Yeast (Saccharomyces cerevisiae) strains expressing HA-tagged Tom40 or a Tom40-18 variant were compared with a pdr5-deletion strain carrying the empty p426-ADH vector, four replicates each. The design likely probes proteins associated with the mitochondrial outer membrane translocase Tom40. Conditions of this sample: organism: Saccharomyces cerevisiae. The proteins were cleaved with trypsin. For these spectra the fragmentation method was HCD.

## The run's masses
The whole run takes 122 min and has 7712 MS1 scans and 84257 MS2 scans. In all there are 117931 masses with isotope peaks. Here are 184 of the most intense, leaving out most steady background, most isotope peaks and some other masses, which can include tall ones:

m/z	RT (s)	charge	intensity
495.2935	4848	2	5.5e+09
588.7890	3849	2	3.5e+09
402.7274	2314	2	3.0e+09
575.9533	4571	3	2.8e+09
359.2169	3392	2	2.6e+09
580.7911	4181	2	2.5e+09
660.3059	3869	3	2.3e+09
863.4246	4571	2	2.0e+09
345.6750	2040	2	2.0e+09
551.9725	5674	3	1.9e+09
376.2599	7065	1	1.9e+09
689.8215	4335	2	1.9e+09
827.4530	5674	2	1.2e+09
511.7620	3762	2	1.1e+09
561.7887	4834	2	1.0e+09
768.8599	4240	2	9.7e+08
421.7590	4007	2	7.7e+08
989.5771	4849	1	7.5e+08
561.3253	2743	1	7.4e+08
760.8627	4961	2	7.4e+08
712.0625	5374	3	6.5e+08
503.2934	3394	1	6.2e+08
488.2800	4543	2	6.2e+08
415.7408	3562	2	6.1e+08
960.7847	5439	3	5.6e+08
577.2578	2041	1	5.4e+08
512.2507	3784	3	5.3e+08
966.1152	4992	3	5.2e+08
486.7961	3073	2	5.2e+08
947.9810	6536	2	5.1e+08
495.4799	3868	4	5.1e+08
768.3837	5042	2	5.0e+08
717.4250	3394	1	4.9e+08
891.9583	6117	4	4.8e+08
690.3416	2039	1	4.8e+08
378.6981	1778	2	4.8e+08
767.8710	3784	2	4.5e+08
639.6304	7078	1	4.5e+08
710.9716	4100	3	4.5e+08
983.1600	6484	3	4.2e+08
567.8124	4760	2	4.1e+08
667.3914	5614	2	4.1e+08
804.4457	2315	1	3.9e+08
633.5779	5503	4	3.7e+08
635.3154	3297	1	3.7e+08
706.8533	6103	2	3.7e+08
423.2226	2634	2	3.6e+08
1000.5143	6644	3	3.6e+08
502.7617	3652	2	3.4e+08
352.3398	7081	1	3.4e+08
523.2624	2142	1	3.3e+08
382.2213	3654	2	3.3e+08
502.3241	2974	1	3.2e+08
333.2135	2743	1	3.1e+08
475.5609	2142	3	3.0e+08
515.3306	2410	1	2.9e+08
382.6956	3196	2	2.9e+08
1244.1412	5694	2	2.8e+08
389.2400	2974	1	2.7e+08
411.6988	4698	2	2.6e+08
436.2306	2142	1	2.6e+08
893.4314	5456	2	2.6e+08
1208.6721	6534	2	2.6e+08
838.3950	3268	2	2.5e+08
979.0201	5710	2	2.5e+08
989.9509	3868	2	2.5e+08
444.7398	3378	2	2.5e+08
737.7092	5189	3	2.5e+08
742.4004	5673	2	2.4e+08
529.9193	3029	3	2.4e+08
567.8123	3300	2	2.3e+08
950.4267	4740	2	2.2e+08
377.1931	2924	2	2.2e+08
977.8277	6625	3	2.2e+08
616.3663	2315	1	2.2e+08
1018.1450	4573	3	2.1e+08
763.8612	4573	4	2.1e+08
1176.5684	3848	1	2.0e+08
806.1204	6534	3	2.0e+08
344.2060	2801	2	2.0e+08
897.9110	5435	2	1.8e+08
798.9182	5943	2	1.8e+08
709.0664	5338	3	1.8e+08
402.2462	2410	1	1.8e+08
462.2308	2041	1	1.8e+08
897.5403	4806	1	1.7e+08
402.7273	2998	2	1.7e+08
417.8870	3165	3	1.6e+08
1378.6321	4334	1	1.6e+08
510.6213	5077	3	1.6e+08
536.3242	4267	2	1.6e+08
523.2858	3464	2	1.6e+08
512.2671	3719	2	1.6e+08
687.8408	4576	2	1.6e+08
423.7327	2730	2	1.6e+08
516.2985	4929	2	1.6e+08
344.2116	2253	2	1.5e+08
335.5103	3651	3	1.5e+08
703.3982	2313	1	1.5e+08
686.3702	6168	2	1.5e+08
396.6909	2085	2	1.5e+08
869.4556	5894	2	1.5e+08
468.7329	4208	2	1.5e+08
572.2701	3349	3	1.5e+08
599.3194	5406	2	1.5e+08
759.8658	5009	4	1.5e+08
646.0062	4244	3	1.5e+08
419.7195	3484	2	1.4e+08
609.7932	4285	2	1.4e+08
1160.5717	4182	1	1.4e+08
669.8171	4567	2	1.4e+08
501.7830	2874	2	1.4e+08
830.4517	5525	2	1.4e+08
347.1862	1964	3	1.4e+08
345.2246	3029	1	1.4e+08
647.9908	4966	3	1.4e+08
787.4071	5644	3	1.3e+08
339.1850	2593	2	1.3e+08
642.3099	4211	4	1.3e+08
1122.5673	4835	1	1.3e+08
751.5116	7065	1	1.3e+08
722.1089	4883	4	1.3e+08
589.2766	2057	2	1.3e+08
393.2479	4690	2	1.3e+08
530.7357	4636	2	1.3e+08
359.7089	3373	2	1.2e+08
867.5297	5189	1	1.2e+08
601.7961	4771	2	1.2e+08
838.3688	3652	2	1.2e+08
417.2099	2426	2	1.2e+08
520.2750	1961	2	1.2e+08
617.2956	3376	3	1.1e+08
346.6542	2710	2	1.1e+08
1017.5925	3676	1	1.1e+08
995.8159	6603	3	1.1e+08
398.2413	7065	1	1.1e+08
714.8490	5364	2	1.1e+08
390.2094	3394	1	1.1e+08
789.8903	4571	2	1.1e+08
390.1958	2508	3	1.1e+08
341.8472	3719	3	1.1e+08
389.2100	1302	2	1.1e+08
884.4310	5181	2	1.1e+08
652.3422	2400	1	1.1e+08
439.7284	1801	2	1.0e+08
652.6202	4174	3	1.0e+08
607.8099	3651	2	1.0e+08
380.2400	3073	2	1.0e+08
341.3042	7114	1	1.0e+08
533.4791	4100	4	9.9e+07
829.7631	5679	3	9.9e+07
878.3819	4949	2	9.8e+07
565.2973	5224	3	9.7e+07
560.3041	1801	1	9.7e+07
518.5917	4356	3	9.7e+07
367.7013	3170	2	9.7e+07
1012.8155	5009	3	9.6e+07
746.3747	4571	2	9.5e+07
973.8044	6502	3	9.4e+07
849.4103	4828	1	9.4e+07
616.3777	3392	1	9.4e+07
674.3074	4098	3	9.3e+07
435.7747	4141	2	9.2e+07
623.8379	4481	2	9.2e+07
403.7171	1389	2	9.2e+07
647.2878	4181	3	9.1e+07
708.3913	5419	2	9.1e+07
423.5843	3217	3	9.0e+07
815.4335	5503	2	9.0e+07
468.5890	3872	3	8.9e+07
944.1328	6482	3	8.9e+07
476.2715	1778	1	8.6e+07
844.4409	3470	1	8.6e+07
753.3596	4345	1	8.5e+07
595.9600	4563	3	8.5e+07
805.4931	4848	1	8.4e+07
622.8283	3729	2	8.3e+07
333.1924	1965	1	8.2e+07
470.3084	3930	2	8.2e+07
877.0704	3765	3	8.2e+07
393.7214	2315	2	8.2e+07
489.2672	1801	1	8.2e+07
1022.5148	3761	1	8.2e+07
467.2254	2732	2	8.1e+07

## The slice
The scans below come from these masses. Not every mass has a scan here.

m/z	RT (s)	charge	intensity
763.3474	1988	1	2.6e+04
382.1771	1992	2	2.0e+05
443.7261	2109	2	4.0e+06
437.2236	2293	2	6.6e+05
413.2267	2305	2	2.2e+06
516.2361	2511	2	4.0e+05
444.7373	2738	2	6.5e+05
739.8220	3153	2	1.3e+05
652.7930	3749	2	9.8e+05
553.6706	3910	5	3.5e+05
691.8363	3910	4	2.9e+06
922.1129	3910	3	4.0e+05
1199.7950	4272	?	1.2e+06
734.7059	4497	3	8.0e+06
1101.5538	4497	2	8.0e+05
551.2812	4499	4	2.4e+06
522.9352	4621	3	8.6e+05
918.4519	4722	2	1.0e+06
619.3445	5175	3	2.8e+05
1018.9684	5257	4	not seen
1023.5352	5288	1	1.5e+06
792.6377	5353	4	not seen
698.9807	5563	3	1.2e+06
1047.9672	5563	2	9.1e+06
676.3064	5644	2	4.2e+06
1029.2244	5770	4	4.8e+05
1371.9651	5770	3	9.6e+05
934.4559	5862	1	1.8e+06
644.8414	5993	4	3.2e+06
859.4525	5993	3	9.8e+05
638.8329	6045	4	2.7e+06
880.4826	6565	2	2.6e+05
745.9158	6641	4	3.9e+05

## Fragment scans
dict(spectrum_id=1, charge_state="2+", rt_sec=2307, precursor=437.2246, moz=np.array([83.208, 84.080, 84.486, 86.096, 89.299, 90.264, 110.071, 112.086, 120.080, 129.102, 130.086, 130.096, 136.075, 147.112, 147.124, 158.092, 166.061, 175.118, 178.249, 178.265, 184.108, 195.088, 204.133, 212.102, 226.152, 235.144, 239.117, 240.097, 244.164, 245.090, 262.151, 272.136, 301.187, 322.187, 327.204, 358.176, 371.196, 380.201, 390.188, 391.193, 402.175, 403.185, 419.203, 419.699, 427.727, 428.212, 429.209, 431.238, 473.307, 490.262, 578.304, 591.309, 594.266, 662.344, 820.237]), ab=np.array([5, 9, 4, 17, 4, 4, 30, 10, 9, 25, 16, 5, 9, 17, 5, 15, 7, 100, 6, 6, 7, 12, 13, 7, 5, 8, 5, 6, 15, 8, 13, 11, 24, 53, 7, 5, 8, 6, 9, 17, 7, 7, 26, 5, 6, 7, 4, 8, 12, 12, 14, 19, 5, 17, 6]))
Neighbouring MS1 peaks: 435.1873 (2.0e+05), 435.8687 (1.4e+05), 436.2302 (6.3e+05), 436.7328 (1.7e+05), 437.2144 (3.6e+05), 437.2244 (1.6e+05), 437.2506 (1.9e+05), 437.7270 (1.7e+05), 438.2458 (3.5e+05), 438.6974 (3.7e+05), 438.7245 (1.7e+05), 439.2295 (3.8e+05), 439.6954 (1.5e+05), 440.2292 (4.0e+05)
Peak identities: 175.118 = y1 +R, 262.151 = y2 +S, 391.193 = y3 +E, 490.262 = y4 +V, 591.309 = y5 +T, 662.344 = y6 +A, 380.201 = y7++ +P, 212.102 = b2 +NP, 158.092 = y1-NH3, 371.196 = y7-H2O++, 184.108 = a2, 112.086 = R-NH3 immonium
Peptide: NPATVESR
Reliability: very strong

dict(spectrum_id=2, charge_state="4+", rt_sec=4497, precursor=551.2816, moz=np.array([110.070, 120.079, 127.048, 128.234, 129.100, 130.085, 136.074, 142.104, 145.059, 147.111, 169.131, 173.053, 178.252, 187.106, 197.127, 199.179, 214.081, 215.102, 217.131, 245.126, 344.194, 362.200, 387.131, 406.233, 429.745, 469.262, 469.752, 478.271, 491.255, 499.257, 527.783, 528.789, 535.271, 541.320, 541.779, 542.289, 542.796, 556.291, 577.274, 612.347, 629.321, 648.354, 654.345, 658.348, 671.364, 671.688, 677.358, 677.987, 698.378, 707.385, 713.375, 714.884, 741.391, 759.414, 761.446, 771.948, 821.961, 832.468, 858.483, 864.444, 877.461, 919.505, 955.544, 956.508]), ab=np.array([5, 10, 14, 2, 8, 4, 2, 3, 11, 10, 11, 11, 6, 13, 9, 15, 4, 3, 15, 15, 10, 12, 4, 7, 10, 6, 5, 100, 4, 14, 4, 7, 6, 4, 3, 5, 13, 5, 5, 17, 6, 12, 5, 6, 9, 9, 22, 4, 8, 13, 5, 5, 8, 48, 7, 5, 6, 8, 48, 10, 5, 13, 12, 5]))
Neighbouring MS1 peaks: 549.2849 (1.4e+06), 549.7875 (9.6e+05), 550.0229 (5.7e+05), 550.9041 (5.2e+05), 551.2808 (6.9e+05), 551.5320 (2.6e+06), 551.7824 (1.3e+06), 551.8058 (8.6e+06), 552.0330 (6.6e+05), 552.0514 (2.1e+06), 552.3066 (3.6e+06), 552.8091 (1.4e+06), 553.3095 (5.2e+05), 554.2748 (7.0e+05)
Peak identities: 147.111 = y1 +K, 406.233 = y4 +TSA, 535.271 = y5 +E, 648.354 = y6 +L, 761.446 = y7 +I, 832.468 = y8 +A, 919.505 = y9 +S, 528.789 = y10++ +H, 707.385 = y13++ +PLF, 821.961 = y15++ +TK, 658.348 = y18+++ +SDQ, 677.358 = y19+++ +G, 173.053 = b2 +GD, 129.100 = y1-H2O, 130.085 = y1-NH3, 698.378 = y13-H2O++, 877.461 = y16-NH3++, 145.059 = a2, 110.070 = H immonium, 120.079 = F immonium
Peptide: GDGSDQTKPLFHSAILETSAK
Reliability: very strong
Probable second peptide in the scan: FPVFIHSQK (2+), giving 245.126 = b2, 344.194 = b3, 362.200 = y3, 499.257 = y4, 612.347 = y5, 759.414 = y6, 858.483 = y7

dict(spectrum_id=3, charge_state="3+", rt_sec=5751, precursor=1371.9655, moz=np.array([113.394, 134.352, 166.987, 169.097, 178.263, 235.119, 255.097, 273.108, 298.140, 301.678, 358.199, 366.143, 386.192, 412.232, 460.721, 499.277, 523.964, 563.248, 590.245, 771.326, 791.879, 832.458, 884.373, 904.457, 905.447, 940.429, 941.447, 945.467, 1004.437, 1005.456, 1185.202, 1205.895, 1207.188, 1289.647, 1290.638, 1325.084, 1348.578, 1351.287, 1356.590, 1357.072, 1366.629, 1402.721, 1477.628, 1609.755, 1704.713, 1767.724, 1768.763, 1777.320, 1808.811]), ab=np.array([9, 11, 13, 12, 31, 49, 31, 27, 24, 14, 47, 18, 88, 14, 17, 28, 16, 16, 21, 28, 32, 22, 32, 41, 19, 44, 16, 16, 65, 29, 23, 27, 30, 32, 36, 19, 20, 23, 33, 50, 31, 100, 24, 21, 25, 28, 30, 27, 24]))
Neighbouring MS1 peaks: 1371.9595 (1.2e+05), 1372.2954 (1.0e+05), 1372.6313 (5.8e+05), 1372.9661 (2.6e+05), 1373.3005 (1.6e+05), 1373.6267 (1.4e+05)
Peak identities: 1004.437 = y10, 771.326 = y14++, 1767.724 = y16 +PE, 884.373 = y16++, 1356.590 = y24++, 273.108 = b2 +[+42.0106]-TE, 386.192 = b3 +I, 499.277 = b4 +L, 832.458 = b7 +PHV, 1289.647 = b11, 1402.721 = b12 +L, 255.097 = b2-H2O, 358.199 = a3, 298.140 = internal PAE, 590.245 = internal PAEYE
Peptide: [+42.0106]-TEILPHVNDEVLPAEYELNQPEPEHC[+71.0371]PGPESDM[+15.9949]AGK
Reliability: strong

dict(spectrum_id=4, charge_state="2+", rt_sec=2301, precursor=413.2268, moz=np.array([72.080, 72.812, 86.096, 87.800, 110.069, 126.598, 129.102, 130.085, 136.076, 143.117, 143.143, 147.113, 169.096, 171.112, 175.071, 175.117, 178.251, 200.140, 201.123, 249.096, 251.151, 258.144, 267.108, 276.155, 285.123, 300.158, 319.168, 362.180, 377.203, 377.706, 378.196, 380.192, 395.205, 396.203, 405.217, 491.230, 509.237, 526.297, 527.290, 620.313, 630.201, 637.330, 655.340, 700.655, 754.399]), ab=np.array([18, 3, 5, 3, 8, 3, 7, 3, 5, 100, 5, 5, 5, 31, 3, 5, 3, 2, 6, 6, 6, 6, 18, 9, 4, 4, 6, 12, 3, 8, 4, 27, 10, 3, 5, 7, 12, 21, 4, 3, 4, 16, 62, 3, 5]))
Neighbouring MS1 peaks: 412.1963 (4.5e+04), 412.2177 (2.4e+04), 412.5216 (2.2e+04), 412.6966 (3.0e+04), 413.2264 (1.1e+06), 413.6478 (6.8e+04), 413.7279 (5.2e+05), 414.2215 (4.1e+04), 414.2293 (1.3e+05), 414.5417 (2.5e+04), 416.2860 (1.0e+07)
Peak identities: 147.113 = y1 +K, 276.155 = y2 +E, 526.297 = y4 +IH, 655.340 = y5 +E, 754.399 = y6 +V, 377.706 = y6++, 171.112 = b2 +AV, 300.158 = b3 +E, 129.102 = y1-H2O, 130.085 = y1-NH3, 258.144 = y2-H2O, 395.205 = y3-H2O, 637.330 = y5-H2O, 319.168 = y5-H2O++, 143.117 = a2, 249.096 = internal HE-H2O, 251.151 = internal IH, 267.108 = internal HE, 362.180 = internal EIH-H2O, 380.192 = internal EIH, 509.237 = internal EIHE, 72.080 = V immonium, 86.096 = L/I immonium, 110.069 = H immonium
Peptide: AVEIHEK
Reliability: very strong

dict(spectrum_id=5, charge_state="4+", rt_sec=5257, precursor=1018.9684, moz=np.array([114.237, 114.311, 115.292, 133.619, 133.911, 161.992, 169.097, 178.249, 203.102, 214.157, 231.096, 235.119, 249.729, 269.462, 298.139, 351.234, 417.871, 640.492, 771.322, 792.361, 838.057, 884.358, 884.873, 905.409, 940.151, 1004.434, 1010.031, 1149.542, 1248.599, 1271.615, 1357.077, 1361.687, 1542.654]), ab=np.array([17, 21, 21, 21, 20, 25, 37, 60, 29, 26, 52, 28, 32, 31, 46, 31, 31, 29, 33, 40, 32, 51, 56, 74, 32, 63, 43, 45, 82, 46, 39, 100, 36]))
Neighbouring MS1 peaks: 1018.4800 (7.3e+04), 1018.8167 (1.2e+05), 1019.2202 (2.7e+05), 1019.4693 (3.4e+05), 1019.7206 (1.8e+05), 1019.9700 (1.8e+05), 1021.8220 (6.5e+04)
Against scan 3, the neutral mass is about 41.03 Da lighter. Recurring here: that scan's y10, y14++ and y16++. Shifted by that mass: scan 3's b11 to 1248.599, b12 to 1361.687.
Peak identities: 1004.434 = y10, 771.322 = y14++, 884.358 = y16++ +PE, 231.096 = b2 +TE, 1149.542 = b10, 1248.599 = b11 +V, 1361.687 = b12 +L, 203.102 = a2, 298.139 = internal PAE
Peptide: TEILPHVN[+0.9840]DEVLPAEYELNQPEPEHC[+71.0371]PGPESDM[+15.9949]AGK
Reliability: weak

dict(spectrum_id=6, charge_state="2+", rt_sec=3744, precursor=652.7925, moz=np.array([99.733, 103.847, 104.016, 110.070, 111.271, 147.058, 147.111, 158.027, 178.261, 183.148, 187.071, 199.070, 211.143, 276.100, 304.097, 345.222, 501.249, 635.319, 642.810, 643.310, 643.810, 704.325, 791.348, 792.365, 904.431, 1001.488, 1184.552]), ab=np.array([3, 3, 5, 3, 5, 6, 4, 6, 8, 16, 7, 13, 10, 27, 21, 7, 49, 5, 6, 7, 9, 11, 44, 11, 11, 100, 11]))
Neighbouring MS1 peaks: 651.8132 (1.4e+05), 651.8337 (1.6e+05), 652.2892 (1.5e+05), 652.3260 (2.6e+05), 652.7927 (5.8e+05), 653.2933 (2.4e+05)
Peak identities: 345.222 = y3 +VAR, 704.325 = y6 +EDD, 791.348 = y7 +S, 904.431 = y8 +L, 1001.488 = y9 +P, 501.249 = y9++, 304.097 = b2 +C[+71.0371]E, 147.058 = a1, 276.100 = a2, 183.148 = internal PL-CO, 211.143 = internal PL
Peptide: C[+71.0371]EPLSEDDVAR
Reliability: strong

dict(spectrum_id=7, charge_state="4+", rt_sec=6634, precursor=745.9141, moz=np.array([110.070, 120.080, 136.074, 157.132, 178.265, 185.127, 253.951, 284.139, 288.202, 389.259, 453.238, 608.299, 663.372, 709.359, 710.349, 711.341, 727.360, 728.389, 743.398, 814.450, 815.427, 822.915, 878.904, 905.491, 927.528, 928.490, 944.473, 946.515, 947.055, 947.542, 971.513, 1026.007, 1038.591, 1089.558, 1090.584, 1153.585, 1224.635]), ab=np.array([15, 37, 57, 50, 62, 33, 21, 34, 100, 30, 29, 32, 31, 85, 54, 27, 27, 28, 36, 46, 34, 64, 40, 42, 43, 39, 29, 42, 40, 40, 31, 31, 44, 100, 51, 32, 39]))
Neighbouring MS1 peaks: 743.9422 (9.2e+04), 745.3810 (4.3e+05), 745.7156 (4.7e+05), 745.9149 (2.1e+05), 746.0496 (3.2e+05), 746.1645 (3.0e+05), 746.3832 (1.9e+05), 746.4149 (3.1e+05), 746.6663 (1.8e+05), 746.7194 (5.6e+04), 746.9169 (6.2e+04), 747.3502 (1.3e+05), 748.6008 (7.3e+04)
Peak identities: 709.359 = y6, 905.491 = y8 +PV, 453.238 = y8++, 1089.558 = y10 +PS, 389.259 = b3 +KFL, 743.398 = b7, 814.450 = b8 +A, 927.528 = b9 +L, 1038.591 = b19++, 110.070 = H immonium, 120.080 = F immonium, 136.074 = Y immonium
Peptide: KFLPAADALLEM[Oxidation]IVLHLPSPVTAQAYR
Reliability: strong

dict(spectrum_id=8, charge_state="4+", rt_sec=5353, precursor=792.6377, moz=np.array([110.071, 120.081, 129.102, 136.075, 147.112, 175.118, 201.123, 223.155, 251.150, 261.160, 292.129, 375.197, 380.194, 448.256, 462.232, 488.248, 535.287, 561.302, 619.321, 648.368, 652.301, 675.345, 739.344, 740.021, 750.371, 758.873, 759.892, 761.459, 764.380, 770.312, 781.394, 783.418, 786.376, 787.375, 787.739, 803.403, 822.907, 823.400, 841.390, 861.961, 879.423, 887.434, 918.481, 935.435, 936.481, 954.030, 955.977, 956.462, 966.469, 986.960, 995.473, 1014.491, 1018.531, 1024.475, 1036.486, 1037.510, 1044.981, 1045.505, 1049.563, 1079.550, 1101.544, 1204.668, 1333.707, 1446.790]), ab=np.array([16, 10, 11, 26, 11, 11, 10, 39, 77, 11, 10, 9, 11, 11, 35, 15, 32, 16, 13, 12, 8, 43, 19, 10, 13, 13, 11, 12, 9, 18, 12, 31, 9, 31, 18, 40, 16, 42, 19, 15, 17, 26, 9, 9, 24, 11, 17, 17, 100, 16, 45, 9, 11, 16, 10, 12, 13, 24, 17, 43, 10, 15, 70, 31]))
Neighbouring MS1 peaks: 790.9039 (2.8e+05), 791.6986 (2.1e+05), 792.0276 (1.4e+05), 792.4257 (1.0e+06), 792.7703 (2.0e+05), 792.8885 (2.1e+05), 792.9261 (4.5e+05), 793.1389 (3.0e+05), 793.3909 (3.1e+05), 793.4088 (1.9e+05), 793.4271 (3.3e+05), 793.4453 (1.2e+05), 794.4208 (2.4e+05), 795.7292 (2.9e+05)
Peak identities: 175.118 = y1 +R, 375.197 = y3 +AE, 462.232 = y4 +S, 561.302 = y5 +V, 675.345 = y6 +N, 803.403 = y7 +Q, 966.469 = y8 +Y, 1079.550 = y9 +I, 956.462 = b8, 758.873 = b13++, 822.907 = b14++ +Q, 887.434 = b15++ +E, 995.473 = b17++ +TD, 1101.544 = b19++ +VI, 786.376 = y7-NH3, 841.390 = b7-H2O, 1037.510 = b9-H2O, 619.321 = b11-H2O++, 750.371 = b13-NH3++, 986.960 = b17-NH3++, 1036.486 = b18-NH3++, 201.123 = internal VT, 292.129 = internal YQ, 110.071 = H immonium, 120.081 = F immonium, 136.075 = Y immonium
Peptide: ESYVDKHPVVTFNQETDVIYQNVSAER
Reliability: very strong

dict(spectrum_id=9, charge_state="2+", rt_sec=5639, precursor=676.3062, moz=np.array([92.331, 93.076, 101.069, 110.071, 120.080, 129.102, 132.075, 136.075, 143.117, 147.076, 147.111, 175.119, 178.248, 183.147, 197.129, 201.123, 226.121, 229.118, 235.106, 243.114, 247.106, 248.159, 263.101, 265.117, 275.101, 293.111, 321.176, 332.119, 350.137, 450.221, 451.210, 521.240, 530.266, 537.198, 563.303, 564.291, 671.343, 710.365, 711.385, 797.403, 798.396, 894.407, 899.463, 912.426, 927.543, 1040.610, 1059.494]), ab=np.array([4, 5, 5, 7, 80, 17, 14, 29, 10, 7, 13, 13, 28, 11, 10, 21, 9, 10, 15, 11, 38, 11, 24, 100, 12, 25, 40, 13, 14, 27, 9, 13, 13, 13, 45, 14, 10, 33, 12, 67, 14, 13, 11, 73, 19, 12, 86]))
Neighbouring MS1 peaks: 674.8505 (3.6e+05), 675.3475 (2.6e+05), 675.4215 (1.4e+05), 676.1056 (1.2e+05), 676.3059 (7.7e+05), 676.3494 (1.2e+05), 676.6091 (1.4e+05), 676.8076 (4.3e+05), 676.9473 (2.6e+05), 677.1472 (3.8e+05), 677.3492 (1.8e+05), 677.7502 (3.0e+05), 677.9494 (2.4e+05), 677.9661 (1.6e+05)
Peak identities: 147.111 = y1 +K, 321.176 = y3 +SS, 450.221 = y4 +E, 563.303 = y5 +L, 710.365 = y6 +F, 797.403 = y7 +S, 912.426 = y8 +D, 1059.494 = y9 +F, 293.111 = b2 +EY, 129.102 = y1-H2O, 894.407 = y8-H2O, 521.240 = y9-H2O++, 275.101 = b2-H2O, 537.198 = b4-H2O, 265.117 = a2, 235.106 = internal SF, 263.101 = internal FD, 120.080 = F immonium, 136.075 = Y immonium
Peptide: EYFDSFLESSK
Reliability: very strong

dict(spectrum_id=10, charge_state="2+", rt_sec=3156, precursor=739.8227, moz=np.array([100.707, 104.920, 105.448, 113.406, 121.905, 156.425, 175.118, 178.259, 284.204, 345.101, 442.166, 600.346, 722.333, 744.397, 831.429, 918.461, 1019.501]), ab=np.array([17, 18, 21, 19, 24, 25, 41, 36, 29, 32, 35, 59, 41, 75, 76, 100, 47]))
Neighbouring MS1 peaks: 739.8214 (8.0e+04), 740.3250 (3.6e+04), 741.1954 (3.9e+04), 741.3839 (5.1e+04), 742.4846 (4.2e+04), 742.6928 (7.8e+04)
Peak identities: 175.118 = y1 +R, 600.346 = y5, 744.397 = y7 +GS, 831.429 = y8 +S, 918.461 = y9 +S, 1019.501 = y10 +T, 345.101 = b3 +DDN
Peptide: DDNDTSSGSSPLQR
Reliability: very strong

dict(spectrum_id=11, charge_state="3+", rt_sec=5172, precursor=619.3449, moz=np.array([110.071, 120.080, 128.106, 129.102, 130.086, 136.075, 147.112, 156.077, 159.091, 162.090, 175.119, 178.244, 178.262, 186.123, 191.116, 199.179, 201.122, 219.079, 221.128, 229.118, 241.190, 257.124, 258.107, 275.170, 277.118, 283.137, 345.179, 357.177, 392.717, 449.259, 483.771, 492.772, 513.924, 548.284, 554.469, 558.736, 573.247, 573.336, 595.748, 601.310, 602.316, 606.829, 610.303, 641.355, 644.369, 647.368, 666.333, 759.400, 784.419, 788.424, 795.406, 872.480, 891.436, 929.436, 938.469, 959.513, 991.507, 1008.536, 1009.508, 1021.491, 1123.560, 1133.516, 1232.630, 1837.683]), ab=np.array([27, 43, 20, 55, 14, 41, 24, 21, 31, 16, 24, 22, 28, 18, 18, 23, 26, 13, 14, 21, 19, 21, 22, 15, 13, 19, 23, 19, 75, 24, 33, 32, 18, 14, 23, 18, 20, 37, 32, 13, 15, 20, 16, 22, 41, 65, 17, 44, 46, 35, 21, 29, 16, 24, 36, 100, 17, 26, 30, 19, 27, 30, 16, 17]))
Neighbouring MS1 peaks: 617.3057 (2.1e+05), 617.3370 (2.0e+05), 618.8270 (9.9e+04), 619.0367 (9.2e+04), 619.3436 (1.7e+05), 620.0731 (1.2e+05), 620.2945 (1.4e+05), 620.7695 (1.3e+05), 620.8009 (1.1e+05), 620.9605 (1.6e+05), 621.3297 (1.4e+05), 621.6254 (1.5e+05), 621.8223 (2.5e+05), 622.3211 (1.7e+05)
Peak identities: 175.119 = y1 +R, 573.336 = y5, 644.369 = y6 +A, 759.400 = y7 +D, 872.480 = y8 +I, 959.513 = y9 +S, 201.122 = b3++ +RPF, 647.368 = b5 +FV, 784.419 = b6 +H, 392.717 = b6++, 449.259 = b7++ +L, 492.772 = b8++ +S, 606.829 = b10++ +ID, 483.771 = b8-H2O++, 110.071 = H immonium, 120.080 = F immonium
Peptide: RPFFVHLSIDAPVTTR
Reliability: very strong

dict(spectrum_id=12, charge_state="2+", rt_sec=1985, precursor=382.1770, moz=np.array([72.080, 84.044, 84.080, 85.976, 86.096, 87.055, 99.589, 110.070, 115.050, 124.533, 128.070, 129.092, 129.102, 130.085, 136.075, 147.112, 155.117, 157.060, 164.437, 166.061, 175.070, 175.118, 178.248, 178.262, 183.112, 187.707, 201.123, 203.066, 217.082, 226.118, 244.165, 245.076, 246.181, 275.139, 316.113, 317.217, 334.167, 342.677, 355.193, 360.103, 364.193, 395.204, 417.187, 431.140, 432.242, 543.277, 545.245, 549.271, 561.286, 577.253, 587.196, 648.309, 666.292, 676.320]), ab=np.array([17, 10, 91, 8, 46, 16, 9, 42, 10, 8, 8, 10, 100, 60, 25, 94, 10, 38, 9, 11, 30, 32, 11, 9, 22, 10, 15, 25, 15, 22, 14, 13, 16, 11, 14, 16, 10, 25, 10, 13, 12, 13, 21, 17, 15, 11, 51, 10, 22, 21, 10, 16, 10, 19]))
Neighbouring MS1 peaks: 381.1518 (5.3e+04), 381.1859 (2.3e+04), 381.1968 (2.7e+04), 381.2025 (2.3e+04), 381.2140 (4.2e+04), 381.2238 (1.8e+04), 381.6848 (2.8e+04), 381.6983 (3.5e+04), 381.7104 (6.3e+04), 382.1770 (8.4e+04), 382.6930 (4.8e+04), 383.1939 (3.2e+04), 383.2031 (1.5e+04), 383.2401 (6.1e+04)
Peak identities: 147.112 = y1 +K, 246.181 = y2 +V, 317.217 = y3 +A, 432.242 = y4 +D, 561.286 = y5 +E, 676.320 = y6 +D, 203.066 = b2 +SD, 129.102 = y1-H2O, 130.085 = y1-NH3, 543.277 = y5-H2O, 175.070 = a2, 316.113 = internal EDA, 360.103 = internal DED, 431.140 = internal DEDA, 72.080 = V immonium, 84.044 = E-H2O immonium, 84.080 = K-NH3 immonium
Peptide: SDEDAVK
Reliability: very strong

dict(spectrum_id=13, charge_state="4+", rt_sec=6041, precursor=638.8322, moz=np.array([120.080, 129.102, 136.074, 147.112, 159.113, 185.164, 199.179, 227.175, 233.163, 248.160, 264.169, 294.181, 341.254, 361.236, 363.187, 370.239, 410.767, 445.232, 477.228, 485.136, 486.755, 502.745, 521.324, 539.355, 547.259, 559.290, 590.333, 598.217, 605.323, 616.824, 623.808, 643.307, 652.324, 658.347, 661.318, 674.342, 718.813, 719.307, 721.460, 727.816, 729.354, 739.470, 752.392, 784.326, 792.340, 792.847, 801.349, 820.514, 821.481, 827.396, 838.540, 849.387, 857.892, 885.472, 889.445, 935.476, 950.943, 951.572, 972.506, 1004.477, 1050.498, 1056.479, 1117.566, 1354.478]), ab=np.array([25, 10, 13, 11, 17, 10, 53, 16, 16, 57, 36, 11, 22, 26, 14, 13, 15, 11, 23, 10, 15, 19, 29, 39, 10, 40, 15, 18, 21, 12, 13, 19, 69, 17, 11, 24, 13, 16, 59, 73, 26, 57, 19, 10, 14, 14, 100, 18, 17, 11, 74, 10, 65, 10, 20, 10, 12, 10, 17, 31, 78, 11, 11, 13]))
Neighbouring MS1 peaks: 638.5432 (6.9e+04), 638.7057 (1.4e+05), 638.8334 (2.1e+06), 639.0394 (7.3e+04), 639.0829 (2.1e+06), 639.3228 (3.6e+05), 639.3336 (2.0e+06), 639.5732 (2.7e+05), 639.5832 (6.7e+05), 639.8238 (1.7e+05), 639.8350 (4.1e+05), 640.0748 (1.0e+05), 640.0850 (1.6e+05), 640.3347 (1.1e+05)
Peak identities: 147.112 = y1 +K, 248.160 = y2 +T, 363.187 = y3 +D, 477.228 = y4 +N, 605.323 = y5 +K, 752.392 = y6 +F, 889.445 = y7 +H, 445.232 = y7++, 1004.477 = y8 +D, 502.745 = y8++, 1117.566 = y9 +I, 559.290 = y9++, 623.808 = y10++ +E, 652.324 = y11++ +G, 727.816 = y12++ +C[+47.9847], 801.349 = y13++ +F, 857.892 = y14++ +L, 950.943 = y16++ +SV, 341.254 = b3 +KVL, 539.355 = b5 +PT, 739.470 = b7 +LS, 370.239 = b7++, 838.540 = b8 +V, 129.102 = y1-H2O, 643.307 = y11-H2O++, 718.813 = y12-H2O++, 719.307 = y12-NH3++, 792.340 = y13-H2O++, 792.847 = y13-NH3++, 849.387 = y14-NH3++, 721.460 = b7-H2O, 361.236 = b7-H2O++, 410.767 = b8-H2O++, 616.824 = b11-NH3++, 485.136 = internal FC[+47.9847]GE, 120.080 = F immonium
Peptide: KVLPTLSVLFC[+47.9847]GEIDHFKNDTK
Reliability: weak

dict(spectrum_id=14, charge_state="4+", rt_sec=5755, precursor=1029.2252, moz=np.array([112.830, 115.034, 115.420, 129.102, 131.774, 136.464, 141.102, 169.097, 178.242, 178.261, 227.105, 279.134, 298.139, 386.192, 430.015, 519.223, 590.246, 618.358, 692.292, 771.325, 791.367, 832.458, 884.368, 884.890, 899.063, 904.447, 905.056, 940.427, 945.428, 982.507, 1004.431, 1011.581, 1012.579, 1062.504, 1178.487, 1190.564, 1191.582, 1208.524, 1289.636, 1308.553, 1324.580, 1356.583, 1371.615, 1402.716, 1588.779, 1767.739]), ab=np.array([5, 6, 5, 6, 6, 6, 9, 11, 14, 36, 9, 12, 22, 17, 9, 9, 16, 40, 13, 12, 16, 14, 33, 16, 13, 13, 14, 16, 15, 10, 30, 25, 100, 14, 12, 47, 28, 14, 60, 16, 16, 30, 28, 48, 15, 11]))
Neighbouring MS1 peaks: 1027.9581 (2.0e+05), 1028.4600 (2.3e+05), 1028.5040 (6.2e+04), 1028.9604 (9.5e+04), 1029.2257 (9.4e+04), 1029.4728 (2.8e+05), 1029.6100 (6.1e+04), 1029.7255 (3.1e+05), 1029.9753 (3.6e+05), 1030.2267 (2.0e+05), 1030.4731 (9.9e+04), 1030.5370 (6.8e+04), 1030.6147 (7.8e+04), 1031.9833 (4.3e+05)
The same neutral mass as scan 3, at another charge and at about the same time. The peaks in common include scan 3's b7, b11, b12, y10, y14++, y16, y16++ and y24++.
Peak identities: 1004.431 = y10, 1178.487 = y11 +C[+71.0371], 771.325 = y14++ +PEH, 1767.739 = y16 +PE, 884.368 = y16++, 1356.583 = y24++, 386.192 = b3 +[+42.0106]-TEI, 832.458 = b7, 1190.564 = b10 +NDE, 1289.636 = b11 +V, 1402.716 = b12 +L, 129.102 = y1-H2O, 519.223 = y5-H2O, 1324.580 = y24-CH4SO++, 298.139 = internal PAE, 590.246 = internal PAEYE
Peptide: [+42.0106]-TEILPHVNDEVLPAEYELNQPEPEHC[+71.0371]PGPESDM[+15.9949]AGK
Reliability: strong

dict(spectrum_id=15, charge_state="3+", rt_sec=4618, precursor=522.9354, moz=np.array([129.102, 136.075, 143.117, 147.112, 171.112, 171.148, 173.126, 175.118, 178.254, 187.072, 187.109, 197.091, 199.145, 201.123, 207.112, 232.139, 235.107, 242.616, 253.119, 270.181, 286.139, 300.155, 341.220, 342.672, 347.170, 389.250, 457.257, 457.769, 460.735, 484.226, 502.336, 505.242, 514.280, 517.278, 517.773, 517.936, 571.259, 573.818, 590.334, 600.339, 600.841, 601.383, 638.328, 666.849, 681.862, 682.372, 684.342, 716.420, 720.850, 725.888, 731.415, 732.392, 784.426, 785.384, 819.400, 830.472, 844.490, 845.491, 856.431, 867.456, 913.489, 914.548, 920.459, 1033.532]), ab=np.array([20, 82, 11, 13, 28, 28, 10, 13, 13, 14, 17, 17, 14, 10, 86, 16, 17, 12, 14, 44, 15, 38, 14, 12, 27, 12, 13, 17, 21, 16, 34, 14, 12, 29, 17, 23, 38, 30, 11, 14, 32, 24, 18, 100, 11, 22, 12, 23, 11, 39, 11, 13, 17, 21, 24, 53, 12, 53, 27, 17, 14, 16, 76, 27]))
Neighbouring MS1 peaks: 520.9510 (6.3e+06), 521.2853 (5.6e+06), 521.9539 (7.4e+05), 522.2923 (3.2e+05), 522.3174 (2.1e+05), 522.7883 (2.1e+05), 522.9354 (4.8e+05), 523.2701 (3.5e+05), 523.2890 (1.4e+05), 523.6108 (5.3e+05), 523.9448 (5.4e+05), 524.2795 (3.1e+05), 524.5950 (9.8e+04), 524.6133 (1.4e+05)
Peak identities: 175.118 = y1 +R, 590.334 = y4 +KWT, 819.400 = y6 +ND, 920.459 = y7 +T, 460.735 = y7++, 1033.532 = y8 +I, 517.278 = y8++, 573.818 = y9++ +L, 638.328 = y10++ +E, 666.849 = y11++ +G, 235.107 = b2 +AY, 207.112 = a2, 300.155 = internal GEL, 136.075 = Y immonium
Peptide: AYGELITNDKWTR
Reliability: very strong

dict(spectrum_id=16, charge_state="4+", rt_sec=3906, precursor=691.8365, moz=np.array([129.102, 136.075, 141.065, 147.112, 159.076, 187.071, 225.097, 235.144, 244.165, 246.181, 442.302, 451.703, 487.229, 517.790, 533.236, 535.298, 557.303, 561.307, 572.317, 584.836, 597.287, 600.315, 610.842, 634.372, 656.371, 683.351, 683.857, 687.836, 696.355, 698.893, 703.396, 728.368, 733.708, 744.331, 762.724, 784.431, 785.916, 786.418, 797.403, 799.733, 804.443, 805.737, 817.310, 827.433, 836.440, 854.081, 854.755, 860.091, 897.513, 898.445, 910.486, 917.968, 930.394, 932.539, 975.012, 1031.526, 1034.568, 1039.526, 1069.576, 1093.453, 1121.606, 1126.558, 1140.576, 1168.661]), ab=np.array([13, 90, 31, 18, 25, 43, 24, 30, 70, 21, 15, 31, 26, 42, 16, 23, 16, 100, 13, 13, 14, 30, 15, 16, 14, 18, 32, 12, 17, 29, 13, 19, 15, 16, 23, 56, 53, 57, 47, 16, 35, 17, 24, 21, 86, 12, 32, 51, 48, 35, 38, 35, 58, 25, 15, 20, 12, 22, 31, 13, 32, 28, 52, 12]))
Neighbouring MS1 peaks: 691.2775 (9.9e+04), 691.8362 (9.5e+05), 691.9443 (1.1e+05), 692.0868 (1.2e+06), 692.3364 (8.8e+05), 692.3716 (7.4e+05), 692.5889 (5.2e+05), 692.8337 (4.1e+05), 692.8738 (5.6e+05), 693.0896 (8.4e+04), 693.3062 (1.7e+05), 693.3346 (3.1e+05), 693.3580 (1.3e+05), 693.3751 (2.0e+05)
Peak identities: 147.112 = y1 +K, 246.181 = y2 +V, 442.302 = y4 +PV, 703.396 = y7 +SSS, 804.443 = y8 +T, 932.539 = y9 +K, 535.298 = y10++ +H, 1168.661 = y11 +V, 584.836 = y11++, 634.372 = y12++ +V, 698.893 = y13++ +E, 785.916 = y14++ +C[+71.0371], 836.440 = y15++ +T, 917.968 = y16++ +Y, 1031.526 = y18++ +NL, 733.708 = y19+++ +H, 762.724 = y20+++ +S, 805.737 = y21+++ +E, 860.091 = y22+++ +Y, 187.071 = b2 +AD, 817.310 = b7, 930.394 = b8 +L, 1093.453 = b9 +Y, 129.102 = y1-H2O, 827.433 = y15-H2O++, 159.076 = a2, 225.097 = internal SH, 136.075 = Y immonium, 786.418 = y14++ isotope
Peptide: ADYESHNLYTC[+71.0371]EVVHKTSSSPVVK
Reliability: strong
Probable second peptide in the scan: GGGSSELTVEGTYK (2+), giving 597.287 = y5, 696.355 = y6, 797.403 = y7, 910.486 = y8, 1039.526 = y9, 1126.558 = y10

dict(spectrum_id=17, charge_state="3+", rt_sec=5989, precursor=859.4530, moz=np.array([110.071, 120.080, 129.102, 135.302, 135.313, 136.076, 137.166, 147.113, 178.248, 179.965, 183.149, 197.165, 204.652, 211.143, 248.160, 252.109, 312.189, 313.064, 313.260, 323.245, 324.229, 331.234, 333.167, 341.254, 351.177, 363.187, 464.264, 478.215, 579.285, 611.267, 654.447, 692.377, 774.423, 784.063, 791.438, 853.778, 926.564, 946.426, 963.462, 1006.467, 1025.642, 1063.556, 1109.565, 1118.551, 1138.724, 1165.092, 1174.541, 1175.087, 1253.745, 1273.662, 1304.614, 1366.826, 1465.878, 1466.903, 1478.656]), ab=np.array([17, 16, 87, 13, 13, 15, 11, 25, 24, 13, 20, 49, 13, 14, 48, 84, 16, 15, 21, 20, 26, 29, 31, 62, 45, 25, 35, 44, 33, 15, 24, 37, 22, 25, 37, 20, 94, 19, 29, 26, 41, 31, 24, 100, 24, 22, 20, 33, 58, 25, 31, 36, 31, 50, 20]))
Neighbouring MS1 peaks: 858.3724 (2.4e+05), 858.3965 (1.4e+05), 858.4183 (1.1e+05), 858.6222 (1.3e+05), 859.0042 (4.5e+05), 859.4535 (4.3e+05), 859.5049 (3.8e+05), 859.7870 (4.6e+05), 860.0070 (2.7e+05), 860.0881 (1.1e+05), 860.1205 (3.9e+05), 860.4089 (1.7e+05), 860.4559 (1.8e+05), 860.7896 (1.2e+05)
Peak identities: 147.113 = y1 +K, 248.160 = y2 +T, 363.187 = y3 +D, 478.215 = y4 +N[+0.9840], 1118.551 = y9, 1304.614 = y11 +GE, 1478.656 = y12 +C[+71.0371], 1175.087 = y20++, 341.254 = b3 +KVL, 1165.092 = b20++, 129.102 = y1-H2O, 211.143 = b2-NH3, 323.245 = b3-H2O, 324.229 = b3-NH3, 313.260 = a3, 853.778 = p-NH3+++, 312.189 = internal LPT, 110.071 = H immonium, 120.080 = F immonium
Peptide: KVLPTLSVLFC[+71.0371]GEIDHFKN[+0.9840]DTK
Reliability: strong

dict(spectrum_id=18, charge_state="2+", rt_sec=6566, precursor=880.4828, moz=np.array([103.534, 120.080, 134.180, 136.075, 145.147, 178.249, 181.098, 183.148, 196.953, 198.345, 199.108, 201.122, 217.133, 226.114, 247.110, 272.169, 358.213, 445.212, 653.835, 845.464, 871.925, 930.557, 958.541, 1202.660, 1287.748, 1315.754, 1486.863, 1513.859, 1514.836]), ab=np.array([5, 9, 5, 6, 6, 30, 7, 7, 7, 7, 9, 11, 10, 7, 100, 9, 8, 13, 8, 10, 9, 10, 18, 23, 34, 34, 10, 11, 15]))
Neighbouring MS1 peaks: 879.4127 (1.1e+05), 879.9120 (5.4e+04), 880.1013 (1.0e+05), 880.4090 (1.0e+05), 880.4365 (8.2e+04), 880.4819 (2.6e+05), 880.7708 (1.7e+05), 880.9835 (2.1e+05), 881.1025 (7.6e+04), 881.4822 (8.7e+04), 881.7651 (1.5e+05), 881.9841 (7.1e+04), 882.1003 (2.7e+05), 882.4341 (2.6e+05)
Peak identities: 247.110 = y2 +PM, 445.212 = y4 +PT, 845.464 = b7, 958.541 = b8 +L, 1202.660 = b10 +PF, 1315.754 = b11 +L, 1513.859 = b13 +PT, 930.557 = a8, 181.098 = internal PT-H2O, 199.108 = internal PT, 358.213 = internal LPF, 120.080 = F immonium
Peptide: RLVNTFNLPFLPTPM
Reliability: strong

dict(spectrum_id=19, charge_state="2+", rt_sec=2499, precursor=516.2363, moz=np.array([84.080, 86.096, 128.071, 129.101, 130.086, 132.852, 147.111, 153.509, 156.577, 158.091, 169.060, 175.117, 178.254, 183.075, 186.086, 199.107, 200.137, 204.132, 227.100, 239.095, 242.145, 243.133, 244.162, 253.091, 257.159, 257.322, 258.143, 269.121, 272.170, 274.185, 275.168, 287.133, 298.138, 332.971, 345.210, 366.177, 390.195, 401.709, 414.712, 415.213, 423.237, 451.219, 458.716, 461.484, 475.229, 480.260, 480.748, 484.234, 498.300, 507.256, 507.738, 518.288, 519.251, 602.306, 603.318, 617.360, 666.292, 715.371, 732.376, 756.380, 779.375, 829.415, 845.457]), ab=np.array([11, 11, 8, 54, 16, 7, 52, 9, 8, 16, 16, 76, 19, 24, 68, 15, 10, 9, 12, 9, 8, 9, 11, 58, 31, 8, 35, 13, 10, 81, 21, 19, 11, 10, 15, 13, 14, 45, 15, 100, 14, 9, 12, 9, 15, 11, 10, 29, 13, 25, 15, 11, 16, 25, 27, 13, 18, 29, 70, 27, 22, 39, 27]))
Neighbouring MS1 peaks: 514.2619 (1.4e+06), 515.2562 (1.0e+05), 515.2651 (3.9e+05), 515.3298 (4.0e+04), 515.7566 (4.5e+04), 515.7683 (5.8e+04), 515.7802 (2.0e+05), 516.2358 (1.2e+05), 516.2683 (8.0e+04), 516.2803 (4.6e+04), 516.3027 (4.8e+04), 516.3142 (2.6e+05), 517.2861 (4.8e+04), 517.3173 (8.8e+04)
Peak identities: 147.111 = y1 +K, 345.210 = y3 +PT, 519.251 = y4 +C[+71.0371], 666.292 = y5 +M[+15.9949], 779.375 = y6 +I, 390.195 = y6++, 458.716 = y7++ +H, 253.091 = b2 +DH, 366.177 = b3 +I, 129.101 = y1-H2O, 130.086 = y1-NH3, 715.371 = y6-CH4SO, 484.234 = p-CH4SO++, 84.080 = K-NH3 immonium, 86.096 = L/I immonium
Peptide: DHIM[+15.9949]C[+71.0371]PTK
Reliability: strong

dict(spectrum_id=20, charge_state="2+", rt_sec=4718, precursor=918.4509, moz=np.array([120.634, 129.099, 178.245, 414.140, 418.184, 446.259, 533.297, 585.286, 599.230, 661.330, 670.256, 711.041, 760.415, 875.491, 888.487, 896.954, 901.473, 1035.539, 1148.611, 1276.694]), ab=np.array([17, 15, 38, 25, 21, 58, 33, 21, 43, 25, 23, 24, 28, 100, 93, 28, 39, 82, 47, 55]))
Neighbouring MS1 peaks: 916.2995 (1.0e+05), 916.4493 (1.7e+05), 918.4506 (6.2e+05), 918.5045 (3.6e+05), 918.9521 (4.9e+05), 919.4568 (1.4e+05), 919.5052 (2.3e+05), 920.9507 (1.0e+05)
Peak identities: 446.259 = y4, 533.297 = y5 +S, 760.415 = y7 +VQ, 888.487 = y9 +GA, 1035.539 = y10 +F, 1148.611 = y11 +L, 1276.694 = y13 +GA, 414.140 = b3-H2O, 599.230 = b5-H2O, 670.256 = b6-H2O
Peptide: EQC[+71.0371]QGALFGAVQSPTTK
Reliability: strong

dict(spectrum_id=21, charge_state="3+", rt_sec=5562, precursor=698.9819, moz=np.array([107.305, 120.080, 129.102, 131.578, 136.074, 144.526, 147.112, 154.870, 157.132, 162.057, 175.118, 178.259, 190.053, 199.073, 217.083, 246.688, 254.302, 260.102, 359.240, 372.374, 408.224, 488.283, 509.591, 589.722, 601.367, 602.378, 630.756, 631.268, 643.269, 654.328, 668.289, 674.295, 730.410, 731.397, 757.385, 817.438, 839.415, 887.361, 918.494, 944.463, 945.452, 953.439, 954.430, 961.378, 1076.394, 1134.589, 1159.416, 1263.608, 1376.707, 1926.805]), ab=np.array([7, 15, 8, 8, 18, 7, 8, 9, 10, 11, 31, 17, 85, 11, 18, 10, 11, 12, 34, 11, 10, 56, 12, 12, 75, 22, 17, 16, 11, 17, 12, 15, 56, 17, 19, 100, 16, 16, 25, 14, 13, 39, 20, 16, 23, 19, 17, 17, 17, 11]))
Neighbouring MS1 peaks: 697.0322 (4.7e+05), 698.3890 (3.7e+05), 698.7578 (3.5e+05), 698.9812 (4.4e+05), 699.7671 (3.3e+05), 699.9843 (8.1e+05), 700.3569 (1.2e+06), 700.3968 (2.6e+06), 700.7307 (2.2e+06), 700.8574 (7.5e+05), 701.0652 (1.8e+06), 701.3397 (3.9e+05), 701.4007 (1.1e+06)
Peak identities: 175.118 = y1 +R, 359.240 = y3 +AL, 488.283 = y4 +E, 601.367 = y5 +L, 730.410 = y6 +E, 817.438 = y7 +S, 918.494 = y8 +T, 1263.608 = y11 +EDT, 1376.707 = y12 +L, 757.385 = y13++ +H, 953.439 = y16++ +NDY, 190.053 = b1 +[Acetyl]-M[Oxidation], 961.378 = b7, 1076.394 = b8 +D, 1159.416 = b9-H2O, 630.756 = b10-H2O++, 162.057 = a1, 199.073 = internal DT-H2O, 217.083 = internal DT, 136.074 = Y immonium
Peptide: [Acetyl]-M[Oxidation]NDYHLEDTTSELEALR
Reliability: very strong

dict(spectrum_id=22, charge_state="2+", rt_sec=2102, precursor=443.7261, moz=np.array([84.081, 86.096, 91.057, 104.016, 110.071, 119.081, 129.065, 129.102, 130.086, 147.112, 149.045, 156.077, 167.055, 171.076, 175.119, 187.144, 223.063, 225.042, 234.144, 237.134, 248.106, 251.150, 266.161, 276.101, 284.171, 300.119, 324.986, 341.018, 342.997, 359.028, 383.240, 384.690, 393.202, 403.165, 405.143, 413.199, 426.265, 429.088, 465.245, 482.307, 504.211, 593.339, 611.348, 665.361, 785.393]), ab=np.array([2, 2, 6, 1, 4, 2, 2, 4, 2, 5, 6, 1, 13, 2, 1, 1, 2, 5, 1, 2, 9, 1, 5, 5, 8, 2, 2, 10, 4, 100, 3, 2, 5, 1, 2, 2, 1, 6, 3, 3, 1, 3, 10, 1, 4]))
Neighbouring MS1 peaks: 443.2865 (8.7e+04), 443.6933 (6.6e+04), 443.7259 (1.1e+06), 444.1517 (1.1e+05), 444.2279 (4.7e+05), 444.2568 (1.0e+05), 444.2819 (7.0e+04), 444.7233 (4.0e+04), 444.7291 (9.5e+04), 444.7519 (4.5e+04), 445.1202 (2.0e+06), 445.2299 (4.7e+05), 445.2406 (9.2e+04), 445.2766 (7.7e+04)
Peak identities: 147.112 = y1 +K, 284.171 = y2 +H, 383.240 = y3 +V, 482.307 = y4 +V, 611.348 = y5 +E, 785.393 = y6 +C[+71.0371], 393.202 = y6++, 276.101 = b2 +TC[+71.0371], 405.143 = b3 +E, 504.211 = b4 +V, 129.102 = y1-H2O, 130.086 = y1-NH3, 266.161 = y2-H2O, 593.339 = y5-H2O, 384.690 = y6-NH3++, 248.106 = a2, 403.165 = internal C[+71.0371]EV, 465.245 = internal EVVH, 84.081 = K-NH3 immonium, 110.071 = H immonium
Peptide: TC[+71.0371]EVVHK
Reliability: strong

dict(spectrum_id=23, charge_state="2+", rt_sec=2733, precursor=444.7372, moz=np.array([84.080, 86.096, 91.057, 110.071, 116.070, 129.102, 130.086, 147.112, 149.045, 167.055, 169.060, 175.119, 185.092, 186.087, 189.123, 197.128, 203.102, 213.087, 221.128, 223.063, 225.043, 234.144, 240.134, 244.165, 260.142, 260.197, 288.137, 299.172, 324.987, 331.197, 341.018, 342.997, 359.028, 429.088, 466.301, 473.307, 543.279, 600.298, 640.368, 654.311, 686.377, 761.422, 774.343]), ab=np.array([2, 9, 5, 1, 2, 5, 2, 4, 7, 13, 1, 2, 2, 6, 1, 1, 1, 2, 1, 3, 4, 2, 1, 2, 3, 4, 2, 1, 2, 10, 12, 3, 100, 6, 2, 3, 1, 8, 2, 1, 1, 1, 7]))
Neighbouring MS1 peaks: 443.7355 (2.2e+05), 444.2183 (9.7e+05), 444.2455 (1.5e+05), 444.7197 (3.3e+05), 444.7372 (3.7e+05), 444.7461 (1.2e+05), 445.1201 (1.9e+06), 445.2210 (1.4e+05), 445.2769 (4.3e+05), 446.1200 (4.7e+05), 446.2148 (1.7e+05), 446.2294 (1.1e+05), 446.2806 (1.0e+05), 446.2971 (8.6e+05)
Peak identities: -
Peptide: unknown

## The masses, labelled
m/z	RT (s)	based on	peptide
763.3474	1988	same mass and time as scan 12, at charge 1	SDEDAVK
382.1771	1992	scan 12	SDEDAVK
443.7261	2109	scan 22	TC[+71.0371]EVVHK
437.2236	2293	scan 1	NPATVESR
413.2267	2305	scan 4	AVEIHEK
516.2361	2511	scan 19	DHIM[+15.9949]C[+71.0371]PTK
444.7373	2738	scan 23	no label
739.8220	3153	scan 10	DDNDTSSGSSPLQR
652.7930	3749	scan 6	C[+71.0371]EPLSEDDVAR
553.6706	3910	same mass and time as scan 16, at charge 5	ADYESHNLYTC[+71.0371]EVVHKTSSSPVVK
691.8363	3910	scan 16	ADYESHNLYTC[+71.0371]EVVHKTSSSPVVK
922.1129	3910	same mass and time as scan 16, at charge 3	ADYESHNLYTC[+71.0371]EVVHKTSSSPVVK
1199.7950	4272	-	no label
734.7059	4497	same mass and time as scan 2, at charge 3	GDGSDQTKPLFHSAILETSAK
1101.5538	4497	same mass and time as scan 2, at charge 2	GDGSDQTKPLFHSAILETSAK
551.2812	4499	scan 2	GDGSDQTKPLFHSAILETSAK
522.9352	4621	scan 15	AYGELITNDKWTR
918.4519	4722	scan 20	EQC[+71.0371]QGALFGAVQSPTTK
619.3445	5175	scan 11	RPFFVHLSIDAPVTTR
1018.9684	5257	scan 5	TEILPHVN[+0.9840]DEVLPAEYELNQPEPEHC[+71.0371]PGPESDM[+15.9949]AGK (uncertain)
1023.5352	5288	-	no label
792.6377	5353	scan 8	ESYVDKHPVVTFNQETDVIYQNVSAER
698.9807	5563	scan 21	[Acetyl]-M[Oxidation]NDYHLEDTTSELEALR
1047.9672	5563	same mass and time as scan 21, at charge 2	[Acetyl]-M[Oxidation]NDYHLEDTTSELEALR
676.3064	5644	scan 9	EYFDSFLESSK
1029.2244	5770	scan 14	[+42.0106]-TEILPHVNDEVLPAEYELNQPEPEHC[+71.0371]PGPESDM[+15.9949]AGK
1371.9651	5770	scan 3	[+42.0106]-TEILPHVNDEVLPAEYELNQPEPEHC[+71.0371]PGPESDM[+15.9949]AGK
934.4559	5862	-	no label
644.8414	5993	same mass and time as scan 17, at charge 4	KVLPTLSVLFC[+71.0371]GEIDHFKN[+0.9840]DTK
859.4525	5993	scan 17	KVLPTLSVLFC[+71.0371]GEIDHFKN[+0.9840]DTK
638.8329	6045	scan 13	KVLPTLSVLFC[+47.9847]GEIDHFKNDTK (only a guess)
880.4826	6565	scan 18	RLVNTFNLPFLPTPM
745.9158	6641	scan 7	KFLPAADALLEM[Oxidation]IVLHLPSPVTAQAYR